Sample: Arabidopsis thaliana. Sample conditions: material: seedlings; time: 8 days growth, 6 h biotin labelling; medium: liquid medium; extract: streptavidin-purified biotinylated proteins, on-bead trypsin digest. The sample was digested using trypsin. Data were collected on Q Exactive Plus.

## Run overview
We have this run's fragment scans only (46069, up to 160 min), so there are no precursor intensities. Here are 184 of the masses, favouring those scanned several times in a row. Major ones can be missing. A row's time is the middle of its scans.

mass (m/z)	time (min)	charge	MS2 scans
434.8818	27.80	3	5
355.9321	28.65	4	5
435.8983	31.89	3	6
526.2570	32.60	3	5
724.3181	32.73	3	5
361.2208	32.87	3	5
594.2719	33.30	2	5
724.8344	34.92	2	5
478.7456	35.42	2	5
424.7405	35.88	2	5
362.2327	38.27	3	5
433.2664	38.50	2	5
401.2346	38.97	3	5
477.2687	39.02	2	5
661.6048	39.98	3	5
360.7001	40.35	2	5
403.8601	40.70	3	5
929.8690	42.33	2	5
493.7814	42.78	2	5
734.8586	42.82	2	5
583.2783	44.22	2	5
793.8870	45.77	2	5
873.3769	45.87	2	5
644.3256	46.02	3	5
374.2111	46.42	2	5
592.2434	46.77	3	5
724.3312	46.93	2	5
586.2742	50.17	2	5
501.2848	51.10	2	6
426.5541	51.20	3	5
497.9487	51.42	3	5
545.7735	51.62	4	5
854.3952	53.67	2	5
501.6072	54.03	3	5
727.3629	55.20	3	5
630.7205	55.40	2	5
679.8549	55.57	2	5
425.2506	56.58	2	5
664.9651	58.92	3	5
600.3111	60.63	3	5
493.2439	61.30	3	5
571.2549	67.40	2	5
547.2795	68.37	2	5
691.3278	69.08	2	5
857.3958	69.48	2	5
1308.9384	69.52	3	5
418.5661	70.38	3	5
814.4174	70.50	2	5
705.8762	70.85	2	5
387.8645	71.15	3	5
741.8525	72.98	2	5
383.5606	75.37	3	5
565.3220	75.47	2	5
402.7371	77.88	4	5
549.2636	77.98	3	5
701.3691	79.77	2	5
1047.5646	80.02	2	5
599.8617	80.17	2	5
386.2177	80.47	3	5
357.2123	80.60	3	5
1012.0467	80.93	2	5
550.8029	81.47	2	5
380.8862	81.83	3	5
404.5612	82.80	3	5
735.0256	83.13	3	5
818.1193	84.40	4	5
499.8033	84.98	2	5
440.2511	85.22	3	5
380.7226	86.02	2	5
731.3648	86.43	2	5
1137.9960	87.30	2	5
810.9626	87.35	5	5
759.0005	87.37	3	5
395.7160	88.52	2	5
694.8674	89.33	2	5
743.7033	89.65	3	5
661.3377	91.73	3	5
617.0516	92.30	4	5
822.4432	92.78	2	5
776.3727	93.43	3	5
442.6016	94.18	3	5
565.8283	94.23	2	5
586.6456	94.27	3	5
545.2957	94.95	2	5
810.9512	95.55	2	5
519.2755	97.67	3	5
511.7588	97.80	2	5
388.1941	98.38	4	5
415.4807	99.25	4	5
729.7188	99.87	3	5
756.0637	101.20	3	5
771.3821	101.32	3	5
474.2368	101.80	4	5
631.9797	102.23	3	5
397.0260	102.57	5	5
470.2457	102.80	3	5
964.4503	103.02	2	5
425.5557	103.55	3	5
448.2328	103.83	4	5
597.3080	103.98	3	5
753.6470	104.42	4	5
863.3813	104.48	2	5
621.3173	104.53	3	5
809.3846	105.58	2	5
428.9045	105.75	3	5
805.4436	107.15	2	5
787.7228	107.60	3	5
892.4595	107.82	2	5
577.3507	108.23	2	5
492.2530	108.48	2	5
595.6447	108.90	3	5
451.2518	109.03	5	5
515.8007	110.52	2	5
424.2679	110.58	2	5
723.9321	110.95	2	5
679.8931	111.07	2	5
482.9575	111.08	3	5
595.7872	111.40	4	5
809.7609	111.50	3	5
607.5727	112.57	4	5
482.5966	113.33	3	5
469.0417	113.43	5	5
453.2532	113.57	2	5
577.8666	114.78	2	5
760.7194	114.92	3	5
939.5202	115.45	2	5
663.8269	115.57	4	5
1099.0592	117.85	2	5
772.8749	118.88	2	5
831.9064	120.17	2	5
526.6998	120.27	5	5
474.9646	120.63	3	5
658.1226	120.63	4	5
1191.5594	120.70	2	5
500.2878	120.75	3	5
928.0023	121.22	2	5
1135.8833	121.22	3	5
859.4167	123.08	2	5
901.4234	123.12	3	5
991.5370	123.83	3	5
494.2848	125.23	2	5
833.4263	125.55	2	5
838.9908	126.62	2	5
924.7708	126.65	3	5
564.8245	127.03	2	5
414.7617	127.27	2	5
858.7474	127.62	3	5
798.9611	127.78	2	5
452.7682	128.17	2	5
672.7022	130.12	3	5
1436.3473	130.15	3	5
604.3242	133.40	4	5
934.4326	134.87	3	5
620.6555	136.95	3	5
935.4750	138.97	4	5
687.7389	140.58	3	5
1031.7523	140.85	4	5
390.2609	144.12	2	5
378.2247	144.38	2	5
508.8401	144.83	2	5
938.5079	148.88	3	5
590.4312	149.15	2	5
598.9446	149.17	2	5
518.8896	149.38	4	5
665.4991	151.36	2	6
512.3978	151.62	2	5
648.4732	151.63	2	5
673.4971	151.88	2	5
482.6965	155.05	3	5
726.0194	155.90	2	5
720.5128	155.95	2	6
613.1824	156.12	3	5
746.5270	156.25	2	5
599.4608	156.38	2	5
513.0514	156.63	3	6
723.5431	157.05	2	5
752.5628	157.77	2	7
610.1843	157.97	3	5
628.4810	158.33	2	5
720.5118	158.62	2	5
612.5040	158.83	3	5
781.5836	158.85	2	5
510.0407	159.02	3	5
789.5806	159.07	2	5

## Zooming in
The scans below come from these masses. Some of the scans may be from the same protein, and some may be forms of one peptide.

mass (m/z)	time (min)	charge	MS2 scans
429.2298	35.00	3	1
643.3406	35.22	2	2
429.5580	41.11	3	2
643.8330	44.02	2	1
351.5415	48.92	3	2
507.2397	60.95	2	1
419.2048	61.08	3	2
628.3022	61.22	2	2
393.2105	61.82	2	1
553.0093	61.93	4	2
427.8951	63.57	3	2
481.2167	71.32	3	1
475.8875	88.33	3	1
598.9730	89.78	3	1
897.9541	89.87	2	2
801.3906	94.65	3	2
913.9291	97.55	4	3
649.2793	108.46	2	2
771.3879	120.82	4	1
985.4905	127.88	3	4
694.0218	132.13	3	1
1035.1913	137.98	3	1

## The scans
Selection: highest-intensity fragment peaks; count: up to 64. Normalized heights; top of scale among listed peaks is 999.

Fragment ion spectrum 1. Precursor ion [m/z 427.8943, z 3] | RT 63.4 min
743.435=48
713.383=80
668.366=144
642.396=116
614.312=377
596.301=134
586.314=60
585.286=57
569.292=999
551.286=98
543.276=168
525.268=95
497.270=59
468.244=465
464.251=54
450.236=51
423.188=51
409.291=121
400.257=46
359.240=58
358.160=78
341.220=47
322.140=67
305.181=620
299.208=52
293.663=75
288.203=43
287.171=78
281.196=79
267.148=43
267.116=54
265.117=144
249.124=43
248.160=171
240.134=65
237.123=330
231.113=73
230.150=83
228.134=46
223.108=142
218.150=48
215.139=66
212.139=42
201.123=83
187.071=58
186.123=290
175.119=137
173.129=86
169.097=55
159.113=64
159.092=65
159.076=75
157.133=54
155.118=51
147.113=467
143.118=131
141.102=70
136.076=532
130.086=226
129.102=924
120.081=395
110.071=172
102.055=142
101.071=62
Top candidate: GKLEDAVTYGTK [firm, 99%]
Peak identities: 102.055: imm(E), 129.102: y1-H2O, 130.086: y1-NH3, 136.076: imm(Y), 141.102: b3-H2O^2+, 147.113: y1, 159.076: internal GT, 169.097: b2-NH3, 173.129: internal VT-CO, 186.123: b2, 187.071: internal DA, 201.123: internal VT, 230.150: y2-H2O, 237.123: internal TY-CO, 248.160: y2, 265.117: internal TY, 281.196: b3-H2O, 287.171: y3-H2O, 299.208: b3, 305.181: y3, 322.140: internal TYG, 358.160: internal LED, 423.188: internal TYGT, 450.236: y4-H2O, 468.244: y4, 525.268: b5-H2O, 543.276: b5, 551.286: y5-H2O, 569.292: y5, 596.301: b6-H2O, 614.312: b6, 668.366: y6, 713.383: b7

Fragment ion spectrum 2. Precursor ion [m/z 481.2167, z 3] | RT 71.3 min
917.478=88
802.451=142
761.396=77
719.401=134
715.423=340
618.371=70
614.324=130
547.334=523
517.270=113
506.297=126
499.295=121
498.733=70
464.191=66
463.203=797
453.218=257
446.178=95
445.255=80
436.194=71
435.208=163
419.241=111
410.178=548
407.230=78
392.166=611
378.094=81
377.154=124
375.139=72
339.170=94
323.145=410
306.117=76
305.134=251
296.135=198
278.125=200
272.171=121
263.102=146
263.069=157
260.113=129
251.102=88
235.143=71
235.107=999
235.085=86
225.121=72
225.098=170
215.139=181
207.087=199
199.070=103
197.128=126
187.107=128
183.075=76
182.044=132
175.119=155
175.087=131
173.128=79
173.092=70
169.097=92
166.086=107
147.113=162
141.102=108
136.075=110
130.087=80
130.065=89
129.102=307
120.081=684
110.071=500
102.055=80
Top candidate: DFDM(+15.99)DSPAPFRK [firm, 99%]
Peak identities: 120.081: imm(F), 129.102: y1-H2O, 130.087: y1-NH3, 147.113: y1, 235.107: a2, 263.102: b2, 378.094: internal DM(+15.99)D, 547.334: y4, 618.371: y5, 715.423: y6, 802.451: y7, 917.478: y8

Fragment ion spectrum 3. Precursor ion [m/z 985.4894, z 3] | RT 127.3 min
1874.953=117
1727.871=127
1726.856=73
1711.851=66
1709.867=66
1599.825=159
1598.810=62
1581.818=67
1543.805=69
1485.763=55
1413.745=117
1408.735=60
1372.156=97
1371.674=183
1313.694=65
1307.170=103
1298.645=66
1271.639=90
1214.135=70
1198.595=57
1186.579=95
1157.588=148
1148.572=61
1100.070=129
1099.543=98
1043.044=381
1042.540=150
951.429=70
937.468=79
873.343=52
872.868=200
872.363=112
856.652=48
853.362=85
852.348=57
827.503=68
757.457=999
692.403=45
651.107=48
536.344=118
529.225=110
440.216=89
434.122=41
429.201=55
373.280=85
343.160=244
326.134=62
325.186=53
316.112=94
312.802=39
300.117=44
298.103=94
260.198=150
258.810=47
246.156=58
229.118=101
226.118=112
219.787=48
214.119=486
Top candidate: NVEADIDNPLFQNATQQNDKYYILK [firm, 99%]
Peak identities: 214.119: b2, 260.198: y2, 298.103: internal EAD-H2O, 316.112: internal EAD, 325.186: internal NPL, 326.134: b3-NH3, 343.160: b3, 373.280: y3, 429.201: internal EADI, 440.216: internal YYI, 529.225: b5, 536.344: y4, 827.503: y6, 853.362: b8-H2O, 937.468: y15^2+, 1042.540: y17^2+, 1148.572: y19-NH3^2+, 1413.745: y11, 1598.810: y13, 1709.867: y14-NH3, 1726.856: y14, 1727.871: y14 isotope

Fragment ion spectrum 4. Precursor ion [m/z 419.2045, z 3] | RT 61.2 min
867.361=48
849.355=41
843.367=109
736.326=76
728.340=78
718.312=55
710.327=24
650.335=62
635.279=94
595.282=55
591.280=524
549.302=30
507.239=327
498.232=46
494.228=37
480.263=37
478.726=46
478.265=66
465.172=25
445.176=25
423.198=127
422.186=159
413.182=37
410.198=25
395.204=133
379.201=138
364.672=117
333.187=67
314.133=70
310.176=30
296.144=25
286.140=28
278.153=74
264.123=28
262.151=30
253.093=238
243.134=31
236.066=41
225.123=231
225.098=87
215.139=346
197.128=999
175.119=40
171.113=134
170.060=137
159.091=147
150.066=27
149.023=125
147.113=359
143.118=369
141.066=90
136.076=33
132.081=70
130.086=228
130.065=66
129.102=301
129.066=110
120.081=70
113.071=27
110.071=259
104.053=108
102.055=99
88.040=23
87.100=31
Top candidate: ELGLDHPDTMK [firm, 99%]
Peak identities: 88.040: imm(D), 102.055: a1, 104.053: imm(M), 110.071: imm(H), 129.102: y1-H2O, 130.086: y1-NH3, 143.118: internal LG-CO, 147.113: y1, 171.113: internal LG, 215.139: a2, 225.098: internal DH-CO, 225.123: b2-H2O, 243.134: b2, 253.093: internal DH, 278.153: y2, 286.140: internal GLD, 296.144: y5^2+, 314.133: internal PDT, 364.672: y6^2+, 379.201: y3, 413.182: y7-H2O^2+, 422.186: y7^2+, 423.198: internal GLDH, 445.176: internal PDTM, 465.172: internal DHPD, 478.726: y8^2+, 494.228: y4, 498.232: y9-H2O^2+, 507.239: y9^2+, 591.280: y5, 710.327: y6-H2O, 728.340: y6, 843.367: y7

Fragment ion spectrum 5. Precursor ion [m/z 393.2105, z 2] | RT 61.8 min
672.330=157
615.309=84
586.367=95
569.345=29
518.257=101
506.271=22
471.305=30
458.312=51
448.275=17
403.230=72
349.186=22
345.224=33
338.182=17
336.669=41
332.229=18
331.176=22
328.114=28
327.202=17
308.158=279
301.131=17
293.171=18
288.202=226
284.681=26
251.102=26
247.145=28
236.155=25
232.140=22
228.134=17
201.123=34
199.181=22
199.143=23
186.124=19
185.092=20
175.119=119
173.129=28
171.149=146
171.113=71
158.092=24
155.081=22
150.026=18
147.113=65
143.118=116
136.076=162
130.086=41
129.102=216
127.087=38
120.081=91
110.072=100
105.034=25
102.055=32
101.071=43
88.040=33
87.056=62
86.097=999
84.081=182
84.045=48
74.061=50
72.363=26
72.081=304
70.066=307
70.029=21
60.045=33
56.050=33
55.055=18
Top candidate: LGPDDLR [firm, 99%]
Peak identities: 70.066: imm(P), 86.097: imm(L/I), 88.040: imm(D), 127.087: internal GP-CO, 143.118: a2, 155.081: internal GP, 158.092: y1-NH3, 171.113: b2, 175.119: y1, 288.202: y2, 308.158: y5^2+, 328.114: internal PDD, 336.669: y6^2+, 403.230: y3, 518.257: y4, 615.309: y5, 672.330: y6

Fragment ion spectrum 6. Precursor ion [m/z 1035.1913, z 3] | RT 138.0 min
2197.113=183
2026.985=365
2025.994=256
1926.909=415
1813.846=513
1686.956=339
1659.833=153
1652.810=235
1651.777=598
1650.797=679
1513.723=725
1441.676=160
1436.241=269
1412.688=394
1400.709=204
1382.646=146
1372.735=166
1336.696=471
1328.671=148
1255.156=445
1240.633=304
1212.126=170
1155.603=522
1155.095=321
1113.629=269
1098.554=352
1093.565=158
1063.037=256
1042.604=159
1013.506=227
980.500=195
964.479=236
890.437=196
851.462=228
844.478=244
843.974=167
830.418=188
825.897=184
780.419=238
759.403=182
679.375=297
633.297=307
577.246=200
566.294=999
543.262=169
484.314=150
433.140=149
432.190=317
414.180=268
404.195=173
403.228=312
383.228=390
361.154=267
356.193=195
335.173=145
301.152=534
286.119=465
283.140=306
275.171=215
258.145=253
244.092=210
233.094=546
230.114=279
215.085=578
Top candidate: MTAGAYSLLAVVLYHTGDFNQATIYQQK [firm, 99%]
Peak identities: 215.085: b2-H2O, 230.114: internal TAG, 233.094: b2, 258.145: y2-NH3, 275.171: y2, 283.140: internal QAT-H2O, 286.119: b3-H2O, 301.152: internal QAT, 361.154: b4, 403.228: y3, 404.195: a5, 414.180: b5-H2O, 432.190: b5, 566.294: y4, 577.246: b6-H2O, 679.375: y5, 780.419: y6, 825.897: y14^2+, 851.462: y7, 890.437: b9-H2O, 1013.506: y17^2+, 1063.037: b20^2+, 1093.565: y9, 1098.554: y19^2+, 1155.095: y20^2+, 1155.603: y20^2+ isotope, 1240.633: y10, 1255.156: y22^2+, 1336.696: y23^2+, 1400.709: y25^2+, 1412.688: y12, 1436.241: y26^2+, 1513.723: y13, 1650.797: y14, 1813.846: y15, 1926.909: y16, 2025.994: y17, 2026.985: y17 isotope

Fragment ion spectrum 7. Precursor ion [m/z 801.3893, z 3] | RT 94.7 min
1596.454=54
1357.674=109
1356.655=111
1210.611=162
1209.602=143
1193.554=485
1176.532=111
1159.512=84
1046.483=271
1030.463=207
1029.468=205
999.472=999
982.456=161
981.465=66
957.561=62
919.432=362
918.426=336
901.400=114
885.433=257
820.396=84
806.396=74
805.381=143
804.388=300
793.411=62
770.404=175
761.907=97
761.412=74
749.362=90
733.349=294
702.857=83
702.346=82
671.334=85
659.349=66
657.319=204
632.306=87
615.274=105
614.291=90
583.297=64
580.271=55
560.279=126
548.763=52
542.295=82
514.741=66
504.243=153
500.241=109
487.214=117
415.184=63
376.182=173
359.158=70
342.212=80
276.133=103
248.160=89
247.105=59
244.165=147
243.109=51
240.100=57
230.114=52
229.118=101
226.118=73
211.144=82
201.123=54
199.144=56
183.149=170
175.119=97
Top candidate: KNVEADIDNPLFQNATQQNDK [firm, 99%]
Peak identities: 183.149: internal PL-CO, 201.123: internal VE-CO, 211.144: internal PL, 226.118: b2-NH3, 229.118: internal VE, 230.114: internal TQ, 243.109: internal QN, 276.133: internal FQ, 342.212: b3, 359.158: y3-NH3, 376.182: y3, 415.184: internal VEAD, 487.214: y4-NH3, 500.241: b9^2+, 504.243: y4, 514.741: y9-H2O^2+, 542.295: b5, 548.763: b10^2+, 614.291: y5-H2O, 615.274: y5-NH3, 632.306: y5, 657.319: b6, 702.346: y12^2+, 733.349: y6, 770.404: b7, 804.388: y7, 885.433: b8, 901.400: y8-NH3, 918.426: y8, 919.432: y8 isotope, 981.465: b9-H2O, 982.456: b9-NH3, 999.472: b9, 1029.468: y9-NH3, 1030.463: y9-NH3 isotope, 1046.483: y9, 1176.532: y10-NH3, 1193.554: y10, 1209.602: b11, 1210.611: b11 isotope, 1356.655: b12

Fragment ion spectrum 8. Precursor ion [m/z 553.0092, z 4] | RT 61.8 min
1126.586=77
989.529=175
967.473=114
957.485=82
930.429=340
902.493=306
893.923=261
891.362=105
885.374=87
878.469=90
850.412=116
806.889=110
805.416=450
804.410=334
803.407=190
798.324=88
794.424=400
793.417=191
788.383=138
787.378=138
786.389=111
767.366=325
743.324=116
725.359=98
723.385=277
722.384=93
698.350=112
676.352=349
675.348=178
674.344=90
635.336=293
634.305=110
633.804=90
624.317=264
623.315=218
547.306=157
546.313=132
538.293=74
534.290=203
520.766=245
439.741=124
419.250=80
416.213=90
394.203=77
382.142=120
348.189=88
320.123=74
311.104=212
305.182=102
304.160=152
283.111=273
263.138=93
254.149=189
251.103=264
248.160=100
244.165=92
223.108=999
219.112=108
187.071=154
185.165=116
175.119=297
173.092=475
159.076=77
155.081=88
Top candidate: TASYSSYADHHSPGLTTQGTK [firm, 99%]
Peak identities: 155.081: b2-H2O, 173.092: b2, 248.160: y2, 305.182: y3, 416.213: y4-NH3, 534.290: y5, 623.315: y12-H2O^2+, 635.336: y6, 725.359: y14^2+, 806.889: y15^2+, 850.412: y16^2+, 893.923: y17^2+, 902.493: y9, 989.529: y10, 1126.586: y11

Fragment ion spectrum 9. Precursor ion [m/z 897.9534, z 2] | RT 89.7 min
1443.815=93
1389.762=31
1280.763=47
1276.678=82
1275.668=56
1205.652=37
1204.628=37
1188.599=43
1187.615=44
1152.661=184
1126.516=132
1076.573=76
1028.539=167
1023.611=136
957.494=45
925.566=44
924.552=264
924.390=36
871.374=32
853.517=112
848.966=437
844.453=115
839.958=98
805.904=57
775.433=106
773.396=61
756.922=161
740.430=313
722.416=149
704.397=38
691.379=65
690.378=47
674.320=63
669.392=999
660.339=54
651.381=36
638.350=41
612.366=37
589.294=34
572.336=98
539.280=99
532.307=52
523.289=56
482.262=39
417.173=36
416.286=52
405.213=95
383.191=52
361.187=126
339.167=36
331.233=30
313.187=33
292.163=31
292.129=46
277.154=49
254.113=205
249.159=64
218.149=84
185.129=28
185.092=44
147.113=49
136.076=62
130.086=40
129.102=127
Top candidate: SPS(+79.97)YKEVALAPPGSIAK [firm, 99%]
Peak identities: 129.102: y1-H2O, 130.086: y1-NH3, 136.076: imm(Y), 147.113: y1, 185.092: b2, 185.129: internal AL, 218.149: y2, 254.113: b3-H3PO4, 292.163: internal YK, 331.233: y3, 339.167: internal PPGS, 417.173: b4-H3PO4, 523.289: internal PPGSIA, 572.336: y6, 651.381: y7-H2O, 669.392: y7, 674.320: b6-H3PO4, 722.416: y14^2+, 740.430: y8, 756.922: y15-H3PO4^2+, 773.396: b7-H3PO4, 805.904: y15^2+, 848.966: precursor-H3PO4^2+, 853.517: y9, 871.374: b7, 924.390: b8-H2O, 924.552: y10, 957.494: b9-H3PO4, 1023.611: y11, 1028.539: b10-H3PO4, 1126.516: b10, 1152.661: y12, 1280.763: y13, 1443.815: y14

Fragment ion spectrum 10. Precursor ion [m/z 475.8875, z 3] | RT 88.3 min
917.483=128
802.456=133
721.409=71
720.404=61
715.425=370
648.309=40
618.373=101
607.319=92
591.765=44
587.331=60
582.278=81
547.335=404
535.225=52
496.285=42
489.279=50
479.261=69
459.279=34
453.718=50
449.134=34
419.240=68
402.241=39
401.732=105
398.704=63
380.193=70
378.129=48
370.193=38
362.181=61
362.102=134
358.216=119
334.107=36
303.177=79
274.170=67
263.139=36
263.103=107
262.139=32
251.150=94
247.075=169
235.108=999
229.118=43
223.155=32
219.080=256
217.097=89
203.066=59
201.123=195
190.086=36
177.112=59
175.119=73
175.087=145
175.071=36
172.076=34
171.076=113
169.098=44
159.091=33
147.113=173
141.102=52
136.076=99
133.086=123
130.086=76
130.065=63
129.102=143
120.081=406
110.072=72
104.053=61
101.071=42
Relative to scan 2, this peptide measures about 15.99 Da lighter. Shared peaks include scan 2's b2, y1, y4, y5, y6, y7 and y8.
Top candidate: DFDMDSPAPFRK [firm, 99%]
Peak identities: 104.053: imm(M), 120.081: imm(F), 129.102: y1-H2O, 130.086: y1-NH3, 141.102: internal PA-CO, 147.113: y1, 169.098: internal PA, 175.071: internal DS-CO, 203.066: internal DS, 219.080: internal DM-CO, 235.108: a2, 247.075: internal DM, 263.103: b2, 274.170: y4^2+, 334.107: internal MDS, 358.216: y6^2+, 362.102: internal DMD, 378.129: b3, 401.732: y7^2+, 449.134: internal DMDS, 547.335: y4, 582.278: y10^2+, 618.373: y5, 715.425: y6, 802.456: y7, 917.483: y8

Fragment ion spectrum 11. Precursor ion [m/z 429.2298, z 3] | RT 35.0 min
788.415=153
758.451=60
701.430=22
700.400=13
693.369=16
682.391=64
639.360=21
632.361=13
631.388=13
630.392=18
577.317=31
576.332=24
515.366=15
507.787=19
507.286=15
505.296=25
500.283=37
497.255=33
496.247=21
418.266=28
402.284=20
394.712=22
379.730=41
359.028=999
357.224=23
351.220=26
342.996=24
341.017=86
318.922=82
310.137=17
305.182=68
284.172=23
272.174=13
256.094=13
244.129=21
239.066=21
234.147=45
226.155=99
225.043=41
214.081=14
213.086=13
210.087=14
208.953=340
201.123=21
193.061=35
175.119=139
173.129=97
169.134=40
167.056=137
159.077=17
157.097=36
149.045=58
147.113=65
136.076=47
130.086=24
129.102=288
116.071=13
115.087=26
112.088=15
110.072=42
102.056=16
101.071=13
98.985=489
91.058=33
Top candidate: NGTPKPDASIASK [good, 90%]
Peak identities: 129.102: y1-H2O, 130.086: y1-NH3, 147.113: y1, 201.123: y4-NH3^2+, 234.147: y2, 256.094: b3-NH3, 305.182: y3, 394.712: y8^2+, 418.266: y4, 505.296: y5, 507.286: y10^2+, 507.787: y10^2+ isotope, 576.332: y6, 788.415: y8

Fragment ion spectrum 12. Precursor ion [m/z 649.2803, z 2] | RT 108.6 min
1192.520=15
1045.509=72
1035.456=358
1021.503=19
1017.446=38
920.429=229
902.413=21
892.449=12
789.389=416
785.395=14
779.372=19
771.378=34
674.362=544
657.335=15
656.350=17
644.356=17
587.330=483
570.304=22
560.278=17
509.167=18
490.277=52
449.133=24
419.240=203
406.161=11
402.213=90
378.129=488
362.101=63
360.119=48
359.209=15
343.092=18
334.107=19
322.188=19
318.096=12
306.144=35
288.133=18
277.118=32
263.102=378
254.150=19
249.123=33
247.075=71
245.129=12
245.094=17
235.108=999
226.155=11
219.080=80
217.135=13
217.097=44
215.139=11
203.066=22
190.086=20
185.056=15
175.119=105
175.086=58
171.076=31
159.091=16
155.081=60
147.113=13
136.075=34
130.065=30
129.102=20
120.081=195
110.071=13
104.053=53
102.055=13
Relative to scan 10, the neutral mass is about 128.09 Da lighter. Shared peaks include that scan's b2 and b3. Moved by the same mass: that scan's y4 to 419.240 (y3 here), y5 to 490.277 (y4 here), y6 to 587.330 (y5 here), y7 to 674.362 (y6 here), y8 to 789.389 (y7 here).
Top candidate: DFDMDSPAPFR [firm, 99%]
Peak identities: 104.053: imm(M), 120.081: imm(F), 175.119: y1, 185.056: internal DS-H2O, 203.066: internal DS, 217.135: internal PF-CO, 219.080: internal DM-CO, 235.108: a2, 245.094: b2-H2O, 245.129: internal PF, 247.075: internal DM, 263.102: b2, 322.188: y2, 334.107: internal MDS, 360.119: b3-H2O, 362.101: internal DMD, 378.129: b3, 402.213: y3-NH3, 419.240: y3, 449.133: internal DMDS, 490.277: y4, 509.167: b4, 570.304: y5-NH3, 587.330: y5, 656.350: y6-H2O, 657.335: y6-NH3, 674.362: y6, 771.378: y7-H2O, 789.389: y7, 902.413: y8-H2O, 920.429: y8, 1017.446: y9-H2O, 1035.456: y9

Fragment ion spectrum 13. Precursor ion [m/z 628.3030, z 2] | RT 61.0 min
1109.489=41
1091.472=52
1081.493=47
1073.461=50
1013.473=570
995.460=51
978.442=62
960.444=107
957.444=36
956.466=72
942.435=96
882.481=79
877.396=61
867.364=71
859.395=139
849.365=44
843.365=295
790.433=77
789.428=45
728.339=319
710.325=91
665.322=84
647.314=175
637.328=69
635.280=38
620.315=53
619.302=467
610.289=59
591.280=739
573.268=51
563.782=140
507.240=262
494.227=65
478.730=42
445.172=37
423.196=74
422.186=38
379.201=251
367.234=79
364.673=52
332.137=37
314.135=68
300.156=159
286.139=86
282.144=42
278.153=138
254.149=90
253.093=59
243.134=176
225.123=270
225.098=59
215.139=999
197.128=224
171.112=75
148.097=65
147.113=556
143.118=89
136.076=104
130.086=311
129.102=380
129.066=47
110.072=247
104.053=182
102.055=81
Same neutral mass as scan 4, in a different charge state and at about the same time. Recurring here: scan 4's y4, y5, y6, y6^2+, y7, y7^2+, y8^2+ and y9^2+.
Top candidate: ELGLDHPDTMK [firm, 99%]
Peak identities: 102.055: a1, 104.053: imm(M), 110.072: imm(H), 129.102: y1-H2O, 130.086: y1-NH3, 143.118: internal LG-CO, 147.113: y1, 171.112: internal LG, 215.139: a2, 225.098: internal DH-CO, 225.123: b2-H2O, 243.134: b2, 253.093: internal DH, 278.153: y2, 282.144: b3-H2O, 286.139: internal GLD, 300.156: b3, 314.135: internal PDT, 364.673: y6^2+, 379.201: y3, 422.186: y7^2+, 423.196: internal GLDH, 445.172: internal PDTM, 478.730: y8^2+, 494.227: y4, 507.240: y9^2+, 563.782: y10^2+, 573.268: y5-H2O, 591.280: y5, 619.302: precursor-H2O^2+, 637.328: a6, 647.314: b6-H2O, 665.322: b6, 710.325: y6-H2O, 728.339: y6, 843.365: y7, 859.395: b8-H2O, 877.396: b8, 960.444: b9-H2O, 978.442: b9, 995.460: y9-H2O, 1013.473: y9, 1081.493: a10, 1091.472: b10-H2O, 1109.489: b10

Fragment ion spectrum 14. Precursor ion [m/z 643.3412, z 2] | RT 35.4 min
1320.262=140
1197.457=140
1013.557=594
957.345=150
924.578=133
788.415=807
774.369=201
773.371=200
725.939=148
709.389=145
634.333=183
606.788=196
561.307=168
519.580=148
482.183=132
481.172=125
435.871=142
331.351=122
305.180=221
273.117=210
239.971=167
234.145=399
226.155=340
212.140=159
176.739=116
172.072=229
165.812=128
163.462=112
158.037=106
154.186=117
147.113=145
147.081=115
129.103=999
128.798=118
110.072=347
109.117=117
Same neutral mass as scan 11, in a different charge state and at about the same time. Shared peaks include that scan's y1, y2, y3 and y8.
Top candidate: NGTPKPDASIASK [firm, 99%]
Peak identities: 129.103: y1-H2O, 147.113: y1, 172.072: b2, 234.145: y2, 273.117: b3, 305.180: y3, 634.333: precursor-H2O^2+, 788.415: y8, 1013.557: y10

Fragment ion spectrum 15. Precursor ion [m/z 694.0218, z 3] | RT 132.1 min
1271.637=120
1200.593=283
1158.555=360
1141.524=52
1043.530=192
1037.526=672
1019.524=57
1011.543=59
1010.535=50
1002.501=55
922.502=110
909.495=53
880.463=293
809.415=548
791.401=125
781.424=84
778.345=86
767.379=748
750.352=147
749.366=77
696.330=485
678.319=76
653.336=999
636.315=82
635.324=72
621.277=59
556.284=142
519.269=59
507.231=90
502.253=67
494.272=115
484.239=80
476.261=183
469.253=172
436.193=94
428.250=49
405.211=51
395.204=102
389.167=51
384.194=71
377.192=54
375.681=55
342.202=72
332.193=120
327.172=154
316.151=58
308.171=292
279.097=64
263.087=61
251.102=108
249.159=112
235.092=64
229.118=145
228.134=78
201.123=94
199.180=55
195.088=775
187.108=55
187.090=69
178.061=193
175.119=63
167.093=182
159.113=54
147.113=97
Top candidate: GHLSVSDLLDYINPSHNAK [firm, 99%]
Peak identities: 147.113: y1, 159.113: internal SV-CO, 167.093: a2, 187.108: internal SV, 195.088: b2, 201.123: y2-NH3, 228.134: internal IN, 229.118: internal DL, 251.102: internal DY-CO, 279.097: internal DY, 308.171: b3, 316.151: internal SDL, 327.172: y6^2+, 332.193: y3, 342.202: internal DLL, 375.681: y7-NH3^2+, 377.192: b4-H2O, 384.194: y7^2+, 389.167: internal SVSD, 395.204: b4, 405.211: b8^2+, 436.193: internal NPSH, 469.253: y4, 476.261: b5-H2O, 494.272: b5, 507.231: internal PSHNA, 519.269: b10^2+, 556.284: y5, 635.324: y6-H2O, 653.336: y6, 678.319: b7-H2O, 696.330: b7, 749.366: y7-H2O, 750.352: y7-NH3, 767.379: y7, 781.424: a8, 791.401: b8-H2O, 809.415: b8, 880.463: y8, 922.502: b9, 1019.524: b10-H2O, 1037.526: b10, 1043.530: y9, 1141.524: y10-NH3, 1158.555: y10, 1200.593: b11, 1271.637: y11

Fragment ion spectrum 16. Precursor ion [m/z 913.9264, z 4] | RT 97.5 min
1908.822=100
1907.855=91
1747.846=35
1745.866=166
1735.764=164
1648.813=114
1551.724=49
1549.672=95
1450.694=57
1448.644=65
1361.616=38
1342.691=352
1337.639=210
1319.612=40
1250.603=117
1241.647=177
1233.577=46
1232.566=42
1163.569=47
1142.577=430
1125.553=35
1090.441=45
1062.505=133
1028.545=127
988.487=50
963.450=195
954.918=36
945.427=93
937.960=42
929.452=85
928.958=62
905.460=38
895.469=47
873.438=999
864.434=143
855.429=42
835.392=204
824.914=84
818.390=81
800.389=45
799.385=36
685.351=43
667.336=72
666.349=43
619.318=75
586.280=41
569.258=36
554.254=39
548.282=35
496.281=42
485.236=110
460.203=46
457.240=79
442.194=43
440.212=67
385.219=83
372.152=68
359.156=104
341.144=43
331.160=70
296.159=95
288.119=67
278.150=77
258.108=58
Top candidate: TAGETSEEDGLKTDASSVEPPTLSSTVQSEAYHTK [firm, 99%]
Peak identities: 258.108: internal AGE, 278.150: internal PPT-H2O, 288.119: internal GET, 296.159: internal PPT, 331.160: a4, 341.144: b4-H2O, 359.156: b4, 385.219: y3, 442.194: b5-H2O, 460.203: b5, 548.282: y4, 619.318: y5, 824.914: y15^2+, 835.392: y7, 864.434: y16-H2O^2+, 873.438: y16^2+, 928.958: y17-H2O^2+, 929.452: y17-NH3^2+, 937.960: y17^2+, 963.450: y8, 1163.569: y10, 1233.577: y11-NH3, 1250.603: y11, 1337.639: y12, 1648.813: y15, 1745.866: y16

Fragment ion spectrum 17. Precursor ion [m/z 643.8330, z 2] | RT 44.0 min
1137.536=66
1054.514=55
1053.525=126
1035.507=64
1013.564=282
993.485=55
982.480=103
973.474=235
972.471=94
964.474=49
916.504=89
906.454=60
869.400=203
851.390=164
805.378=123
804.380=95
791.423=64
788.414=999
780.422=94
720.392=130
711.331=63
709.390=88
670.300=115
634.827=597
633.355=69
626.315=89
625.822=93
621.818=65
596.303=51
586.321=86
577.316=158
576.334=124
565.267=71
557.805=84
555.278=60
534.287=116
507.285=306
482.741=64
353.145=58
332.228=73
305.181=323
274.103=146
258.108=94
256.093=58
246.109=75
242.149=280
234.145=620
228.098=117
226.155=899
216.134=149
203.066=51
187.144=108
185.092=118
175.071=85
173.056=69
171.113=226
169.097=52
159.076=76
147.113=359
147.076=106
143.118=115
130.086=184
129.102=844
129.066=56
Compared with scan 14, the neutral mass is about 0.98 Da heavier. Shared peaks include scan 14's y1, y2, y3, y8 and y10. Shifted by that mass: scan 14's b2 to 173.056, b3 to 274.103.
Top candidate: N(+0.98)GTPKPDASIASK [firm, 99%]
Peak identities: 129.102: y1-H2O, 130.086: y1-NH3, 147.113: y1, 159.076: internal GT, 173.056: b2, 216.134: y2-H2O, 226.155: internal PK, 234.145: y2, 246.109: a3, 256.093: b3-H2O, 274.103: b3, 305.181: y3, 353.145: b4-H2O, 482.741: b10-H2O^2+, 507.285: y10^2+, 555.278: internal PDASIA, 557.805: y11^2+, 576.334: y6, 577.316: y12-H2O^2+, 586.321: y12^2+, 596.303: b6, 634.827: precursor-H2O^2+, 711.331: b7, 788.414: y8, 851.390: b9-H2O, 869.400: b9, 916.504: y9, 964.474: b10-H2O, 982.480: b10, 1013.564: y10, 1035.507: b11-H2O, 1053.525: b11

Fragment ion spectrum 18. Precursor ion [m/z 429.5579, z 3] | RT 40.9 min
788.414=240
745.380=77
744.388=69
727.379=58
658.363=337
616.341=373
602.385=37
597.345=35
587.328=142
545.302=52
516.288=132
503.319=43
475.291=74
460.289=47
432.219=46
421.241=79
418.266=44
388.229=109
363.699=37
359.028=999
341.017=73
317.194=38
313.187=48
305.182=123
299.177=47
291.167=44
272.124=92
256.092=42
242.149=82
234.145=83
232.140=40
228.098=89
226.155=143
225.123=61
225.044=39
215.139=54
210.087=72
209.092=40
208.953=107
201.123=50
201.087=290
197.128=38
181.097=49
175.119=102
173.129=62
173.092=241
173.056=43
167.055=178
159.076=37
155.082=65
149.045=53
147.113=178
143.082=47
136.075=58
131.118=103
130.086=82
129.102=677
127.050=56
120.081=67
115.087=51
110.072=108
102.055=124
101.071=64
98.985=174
The same neutral mass as scan 17, at another charge, but 3 min earlier. Shared peaks include that scan's b2, y1, y2, y3 and y8.
Top candidate: N(+0.98)GTPKPDASIASK [good, 90%]
Peak identities: 129.102: y1-H2O, 130.086: y1-NH3, 147.113: y1, 173.056: b2, 201.123: y4-NH3^2+, 234.145: y2, 256.092: b3-H2O, 305.182: y3, 418.266: y4, 788.414: y8

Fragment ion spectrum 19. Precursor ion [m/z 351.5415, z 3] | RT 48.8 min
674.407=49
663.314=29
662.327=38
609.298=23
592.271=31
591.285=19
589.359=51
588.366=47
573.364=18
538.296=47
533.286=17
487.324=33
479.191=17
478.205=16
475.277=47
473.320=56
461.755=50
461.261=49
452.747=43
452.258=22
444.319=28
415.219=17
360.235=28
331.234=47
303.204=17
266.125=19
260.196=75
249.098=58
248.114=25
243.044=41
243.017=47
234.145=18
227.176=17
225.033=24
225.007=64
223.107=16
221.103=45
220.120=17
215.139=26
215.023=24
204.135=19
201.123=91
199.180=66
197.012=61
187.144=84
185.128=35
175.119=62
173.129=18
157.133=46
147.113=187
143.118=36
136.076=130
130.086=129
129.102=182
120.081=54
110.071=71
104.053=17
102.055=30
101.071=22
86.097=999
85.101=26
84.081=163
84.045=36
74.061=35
Top candidate: LQHTELALK [firm, 99%]
Peak identities: 74.061: y1^2+, 84.045: imm(E-H2O), 84.081: imm(K-NH3), 86.097: imm(L/I), 101.071: imm(Q), 102.055: imm(E), 110.071: imm(H), 129.102: y1-H2O, 130.086: y1-NH3, 147.113: y1, 157.133: internal LA-CO, 185.128: internal LA, 260.196: y2, 266.125: internal QH, 331.234: y3, 415.219: internal TELA, 444.319: y4, 461.261: y8-H2O^2+, 461.755: y8-NH3^2+, 573.364: y5, 591.285: b5-H2O, 592.271: b5-NH3, 609.298: b5, 674.407: y6

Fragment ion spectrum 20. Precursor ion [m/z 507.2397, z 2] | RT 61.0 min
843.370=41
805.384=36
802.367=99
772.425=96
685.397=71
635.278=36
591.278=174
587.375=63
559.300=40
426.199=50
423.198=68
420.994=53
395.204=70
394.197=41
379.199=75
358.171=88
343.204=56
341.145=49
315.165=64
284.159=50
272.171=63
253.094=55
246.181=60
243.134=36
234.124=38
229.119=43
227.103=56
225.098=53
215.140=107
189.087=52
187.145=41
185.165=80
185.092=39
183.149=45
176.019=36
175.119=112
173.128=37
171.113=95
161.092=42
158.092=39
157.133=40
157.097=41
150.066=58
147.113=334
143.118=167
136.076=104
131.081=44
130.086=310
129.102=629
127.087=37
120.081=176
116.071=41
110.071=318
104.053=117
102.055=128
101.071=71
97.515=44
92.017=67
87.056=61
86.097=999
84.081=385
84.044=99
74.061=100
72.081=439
Against scan 13, the neutral mass is about 242.13 Da lighter. Recurring here: that scan's y1, y3, y5 and y7. Shifted by that mass: scan 13's b6 to 423.198 (b4 here), b8 to 635.278 (b6 here).
Top candidate: GLDHPDTMK [good, 90%]
Peak identities: 74.061: imm(T), 84.081: imm(K-NH3), 86.097: imm(L/I), 104.053: imm(M), 110.071: imm(H), 129.102: y1-H2O, 130.086: y1-NH3, 143.118: a2, 147.113: y1, 171.113: b2, 379.199: y3, 395.204: a4, 423.198: b4, 591.278: y5, 635.278: b6, 843.370: y7

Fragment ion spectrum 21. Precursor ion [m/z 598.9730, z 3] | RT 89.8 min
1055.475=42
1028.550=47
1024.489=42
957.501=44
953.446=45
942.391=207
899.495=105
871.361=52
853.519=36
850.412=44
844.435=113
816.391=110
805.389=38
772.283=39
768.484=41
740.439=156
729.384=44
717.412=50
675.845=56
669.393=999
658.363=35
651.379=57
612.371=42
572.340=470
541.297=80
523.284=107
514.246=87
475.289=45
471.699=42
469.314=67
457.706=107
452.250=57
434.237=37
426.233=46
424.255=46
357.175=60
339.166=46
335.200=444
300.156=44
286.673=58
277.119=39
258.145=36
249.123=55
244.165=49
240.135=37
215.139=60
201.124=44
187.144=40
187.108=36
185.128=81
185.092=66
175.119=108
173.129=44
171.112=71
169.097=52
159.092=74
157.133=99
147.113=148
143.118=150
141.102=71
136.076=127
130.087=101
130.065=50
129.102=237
The same neutral mass as scan 9, at another charge and at about the same time. Recurring here: scan 9's b2, b7, y1, y6, y7, y8 and y9.
Top candidate: SPS(+79.97)YKEVALAPPGSIAK [tentative, 55%]; or SPSY(+79.97)KEVALAPPGSIAK [speculative, 25%]; or S(+79.97)PSYKEVALAPPGSIAK [speculative, 20%]
Peak identities (top candidate): 129.102: y1-H2O, 130.087: y1-NH3, 136.076: imm(Y), 141.102: internal AP-CO, 143.118: internal VA-CO, 147.113: y1, 157.133: internal AL-CO, 169.097: internal AP, 171.112: internal VA, 185.092: b2, 185.128: internal AL, 201.124: y2-NH3, 240.135: internal KE-H2O, 258.145: internal KE, 286.673: y6^2+, 300.156: internal EVA, 335.200: y7^2+, 339.166: internal PPGS, 426.233: internal PGSIA, 452.250: internal PPGSI, 471.699: b8^2+, 475.289: y5, 523.284: internal PPGSIA, 572.340: y6, 651.379: y7-H2O, 669.393: y7, 740.439: y8, 772.283: b6, 816.391: b16-NH3^2+, 844.435: b8-H3PO4, 853.519: y9, 871.361: b7, 942.391: b8, 957.501: b9-H3PO4, 1028.550: b10-H3PO4, 1055.475: b9

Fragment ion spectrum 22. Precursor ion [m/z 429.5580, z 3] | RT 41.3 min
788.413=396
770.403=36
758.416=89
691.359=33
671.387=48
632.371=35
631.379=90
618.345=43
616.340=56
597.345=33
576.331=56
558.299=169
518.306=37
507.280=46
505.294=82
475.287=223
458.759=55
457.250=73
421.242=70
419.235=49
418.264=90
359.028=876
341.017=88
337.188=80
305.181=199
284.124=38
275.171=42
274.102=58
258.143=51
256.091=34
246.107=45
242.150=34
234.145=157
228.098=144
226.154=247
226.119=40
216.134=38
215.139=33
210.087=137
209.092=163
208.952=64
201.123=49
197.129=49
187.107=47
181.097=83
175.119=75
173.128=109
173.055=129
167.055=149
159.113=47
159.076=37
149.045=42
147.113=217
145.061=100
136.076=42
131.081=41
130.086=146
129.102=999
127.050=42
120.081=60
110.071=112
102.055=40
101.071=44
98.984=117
Same precursor as scan 18 and at about the same time. Shared peaks include scan 18's b2, y1, y2, y3, y4 and y8.
Top candidate: N(+0.98)GTPKPDASIASK [good, 95%]
Peak identities: 129.102: y1-H2O, 130.086: y1-NH3, 145.061: a2, 147.113: y1, 173.055: b2, 201.123: y4-NH3^2+, 216.134: y2-H2O, 234.145: y2, 246.107: a3, 256.091: b3-H2O, 274.102: b3, 284.124: internal PDA, 305.181: y3, 418.264: y4, 458.759: y9^2+, 505.294: y5, 507.280: y10^2+, 576.331: y6, 691.359: y7, 770.403: y8-H2O, 788.413: y8

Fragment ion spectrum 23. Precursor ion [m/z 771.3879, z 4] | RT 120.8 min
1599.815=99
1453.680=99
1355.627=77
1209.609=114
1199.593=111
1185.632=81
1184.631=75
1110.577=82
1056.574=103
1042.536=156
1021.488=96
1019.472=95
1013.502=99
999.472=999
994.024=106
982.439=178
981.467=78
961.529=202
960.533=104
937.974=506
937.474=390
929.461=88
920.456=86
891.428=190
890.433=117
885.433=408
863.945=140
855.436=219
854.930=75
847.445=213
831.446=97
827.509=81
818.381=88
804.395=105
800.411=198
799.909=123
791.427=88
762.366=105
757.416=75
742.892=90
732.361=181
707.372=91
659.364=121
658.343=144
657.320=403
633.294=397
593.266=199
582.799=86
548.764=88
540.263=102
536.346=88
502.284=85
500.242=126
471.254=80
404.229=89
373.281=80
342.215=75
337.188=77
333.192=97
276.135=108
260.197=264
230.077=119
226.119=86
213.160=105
Relative to scan 3, the neutral mass is about 128.08 Da heavier. Shared peaks include that scan's y2, y3, y4, y6, y15^2+ and y17^2+.
Top candidate: KNVEADIDNPLFQNATQQNDKYYILK [good, 90%]
Peak identities: 226.119: b2-NH3, 230.077: internal DN, 260.197: y2, 276.135: internal FQ, 342.215: b3, 373.281: y3, 471.254: b4, 500.242: b9^2+, 536.346: y4, 540.263: b10-NH3^2+, 548.764: b10^2+, 657.320: b6, 707.372: y11^2+, 742.892: y12^2+, 799.909: b14^2+, 800.411: b14^2+ isotope, 827.509: y6, 854.930: y14-H2O^2+, 855.436: y14-NH3^2+, 863.945: y14^2+, 885.433: b8, 937.474: y15^2+, 937.974: y15^2+ isotope, 981.467: b9-H2O, 982.439: b9-NH3, 994.024: y16^2+, 999.472: b9, 1042.536: y17^2+, 1056.574: y8, 1184.631: y9, 1185.632: y9 isotope, 1209.609: b11, 1355.627: b23^2+

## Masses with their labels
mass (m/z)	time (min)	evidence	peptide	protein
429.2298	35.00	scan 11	NGTPKPDASIASK	REC1
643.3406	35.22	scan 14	NGTPKPDASIASK	REC1
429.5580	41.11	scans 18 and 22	N(+0.98)GTPKPDASIASK	REC1
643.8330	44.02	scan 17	N(+0.98)GTPKPDASIASK	REC1
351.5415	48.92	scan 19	LQHTELALK	REC1 (or a close relative)
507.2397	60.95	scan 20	GLDHPDTMK	REC1 (or a close relative)
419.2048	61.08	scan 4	ELGLDHPDTMK	REC1 (or a close relative)
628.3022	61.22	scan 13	ELGLDHPDTMK	REC1 (or a close relative)
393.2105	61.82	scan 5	LGPDDLR	REC1
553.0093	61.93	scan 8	TASYSSYADHHSPGLTTQGTK	REC1
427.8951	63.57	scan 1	GKLEDAVTYGTK	REC1
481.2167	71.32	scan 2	DFDM(+15.99)DSPAPFRK	REC1
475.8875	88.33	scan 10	DFDMDSPAPFRK	REC1
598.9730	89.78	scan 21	SPS(+79.97)YKEVALAPPGSIAK (site uncertain)	REC1
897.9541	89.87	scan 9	SPS(+79.97)YKEVALAPPGSIAK	REC1
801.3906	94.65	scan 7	KNVEADIDNPLFQNATQQNDK	REC1
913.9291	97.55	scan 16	TAGETSEEDGLKTDASSVEPPTLSSTVQSEAYHTK	REC1
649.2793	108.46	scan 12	DFDMDSPAPFR	REC1
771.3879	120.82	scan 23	KNVEADIDNPLFQNATQQNDKYYILK	REC1
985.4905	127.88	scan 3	NVEADIDNPLFQNATQQNDKYYILK	REC1
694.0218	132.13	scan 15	GHLSVSDLLDYINPSHNAK	REC1
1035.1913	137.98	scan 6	MTAGAYSLLAVVLYHTGDFNQATIYQQK	REC1 (or a close relative)

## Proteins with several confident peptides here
- Scans 1, 2, 3, 4, 5, 6, 7, 8, 9, 10, 11, 12, 13, 14, 15, 16, 17, 18, 19, 20, 21, 22 and 23: 16 peptides of Protein REDUCED CHLOROPLAST COVERAGE 1 (REC1, F4HS99). These scans cover residues 841-852, 894-905, 920-947, 955-965, 977-985, 1082-1088, 1112-1143, 1281-1306, 1309-1329, 1354-1388 and 1397-1413 of its 1797 residues. 4 of the peptides could also come from a close relative.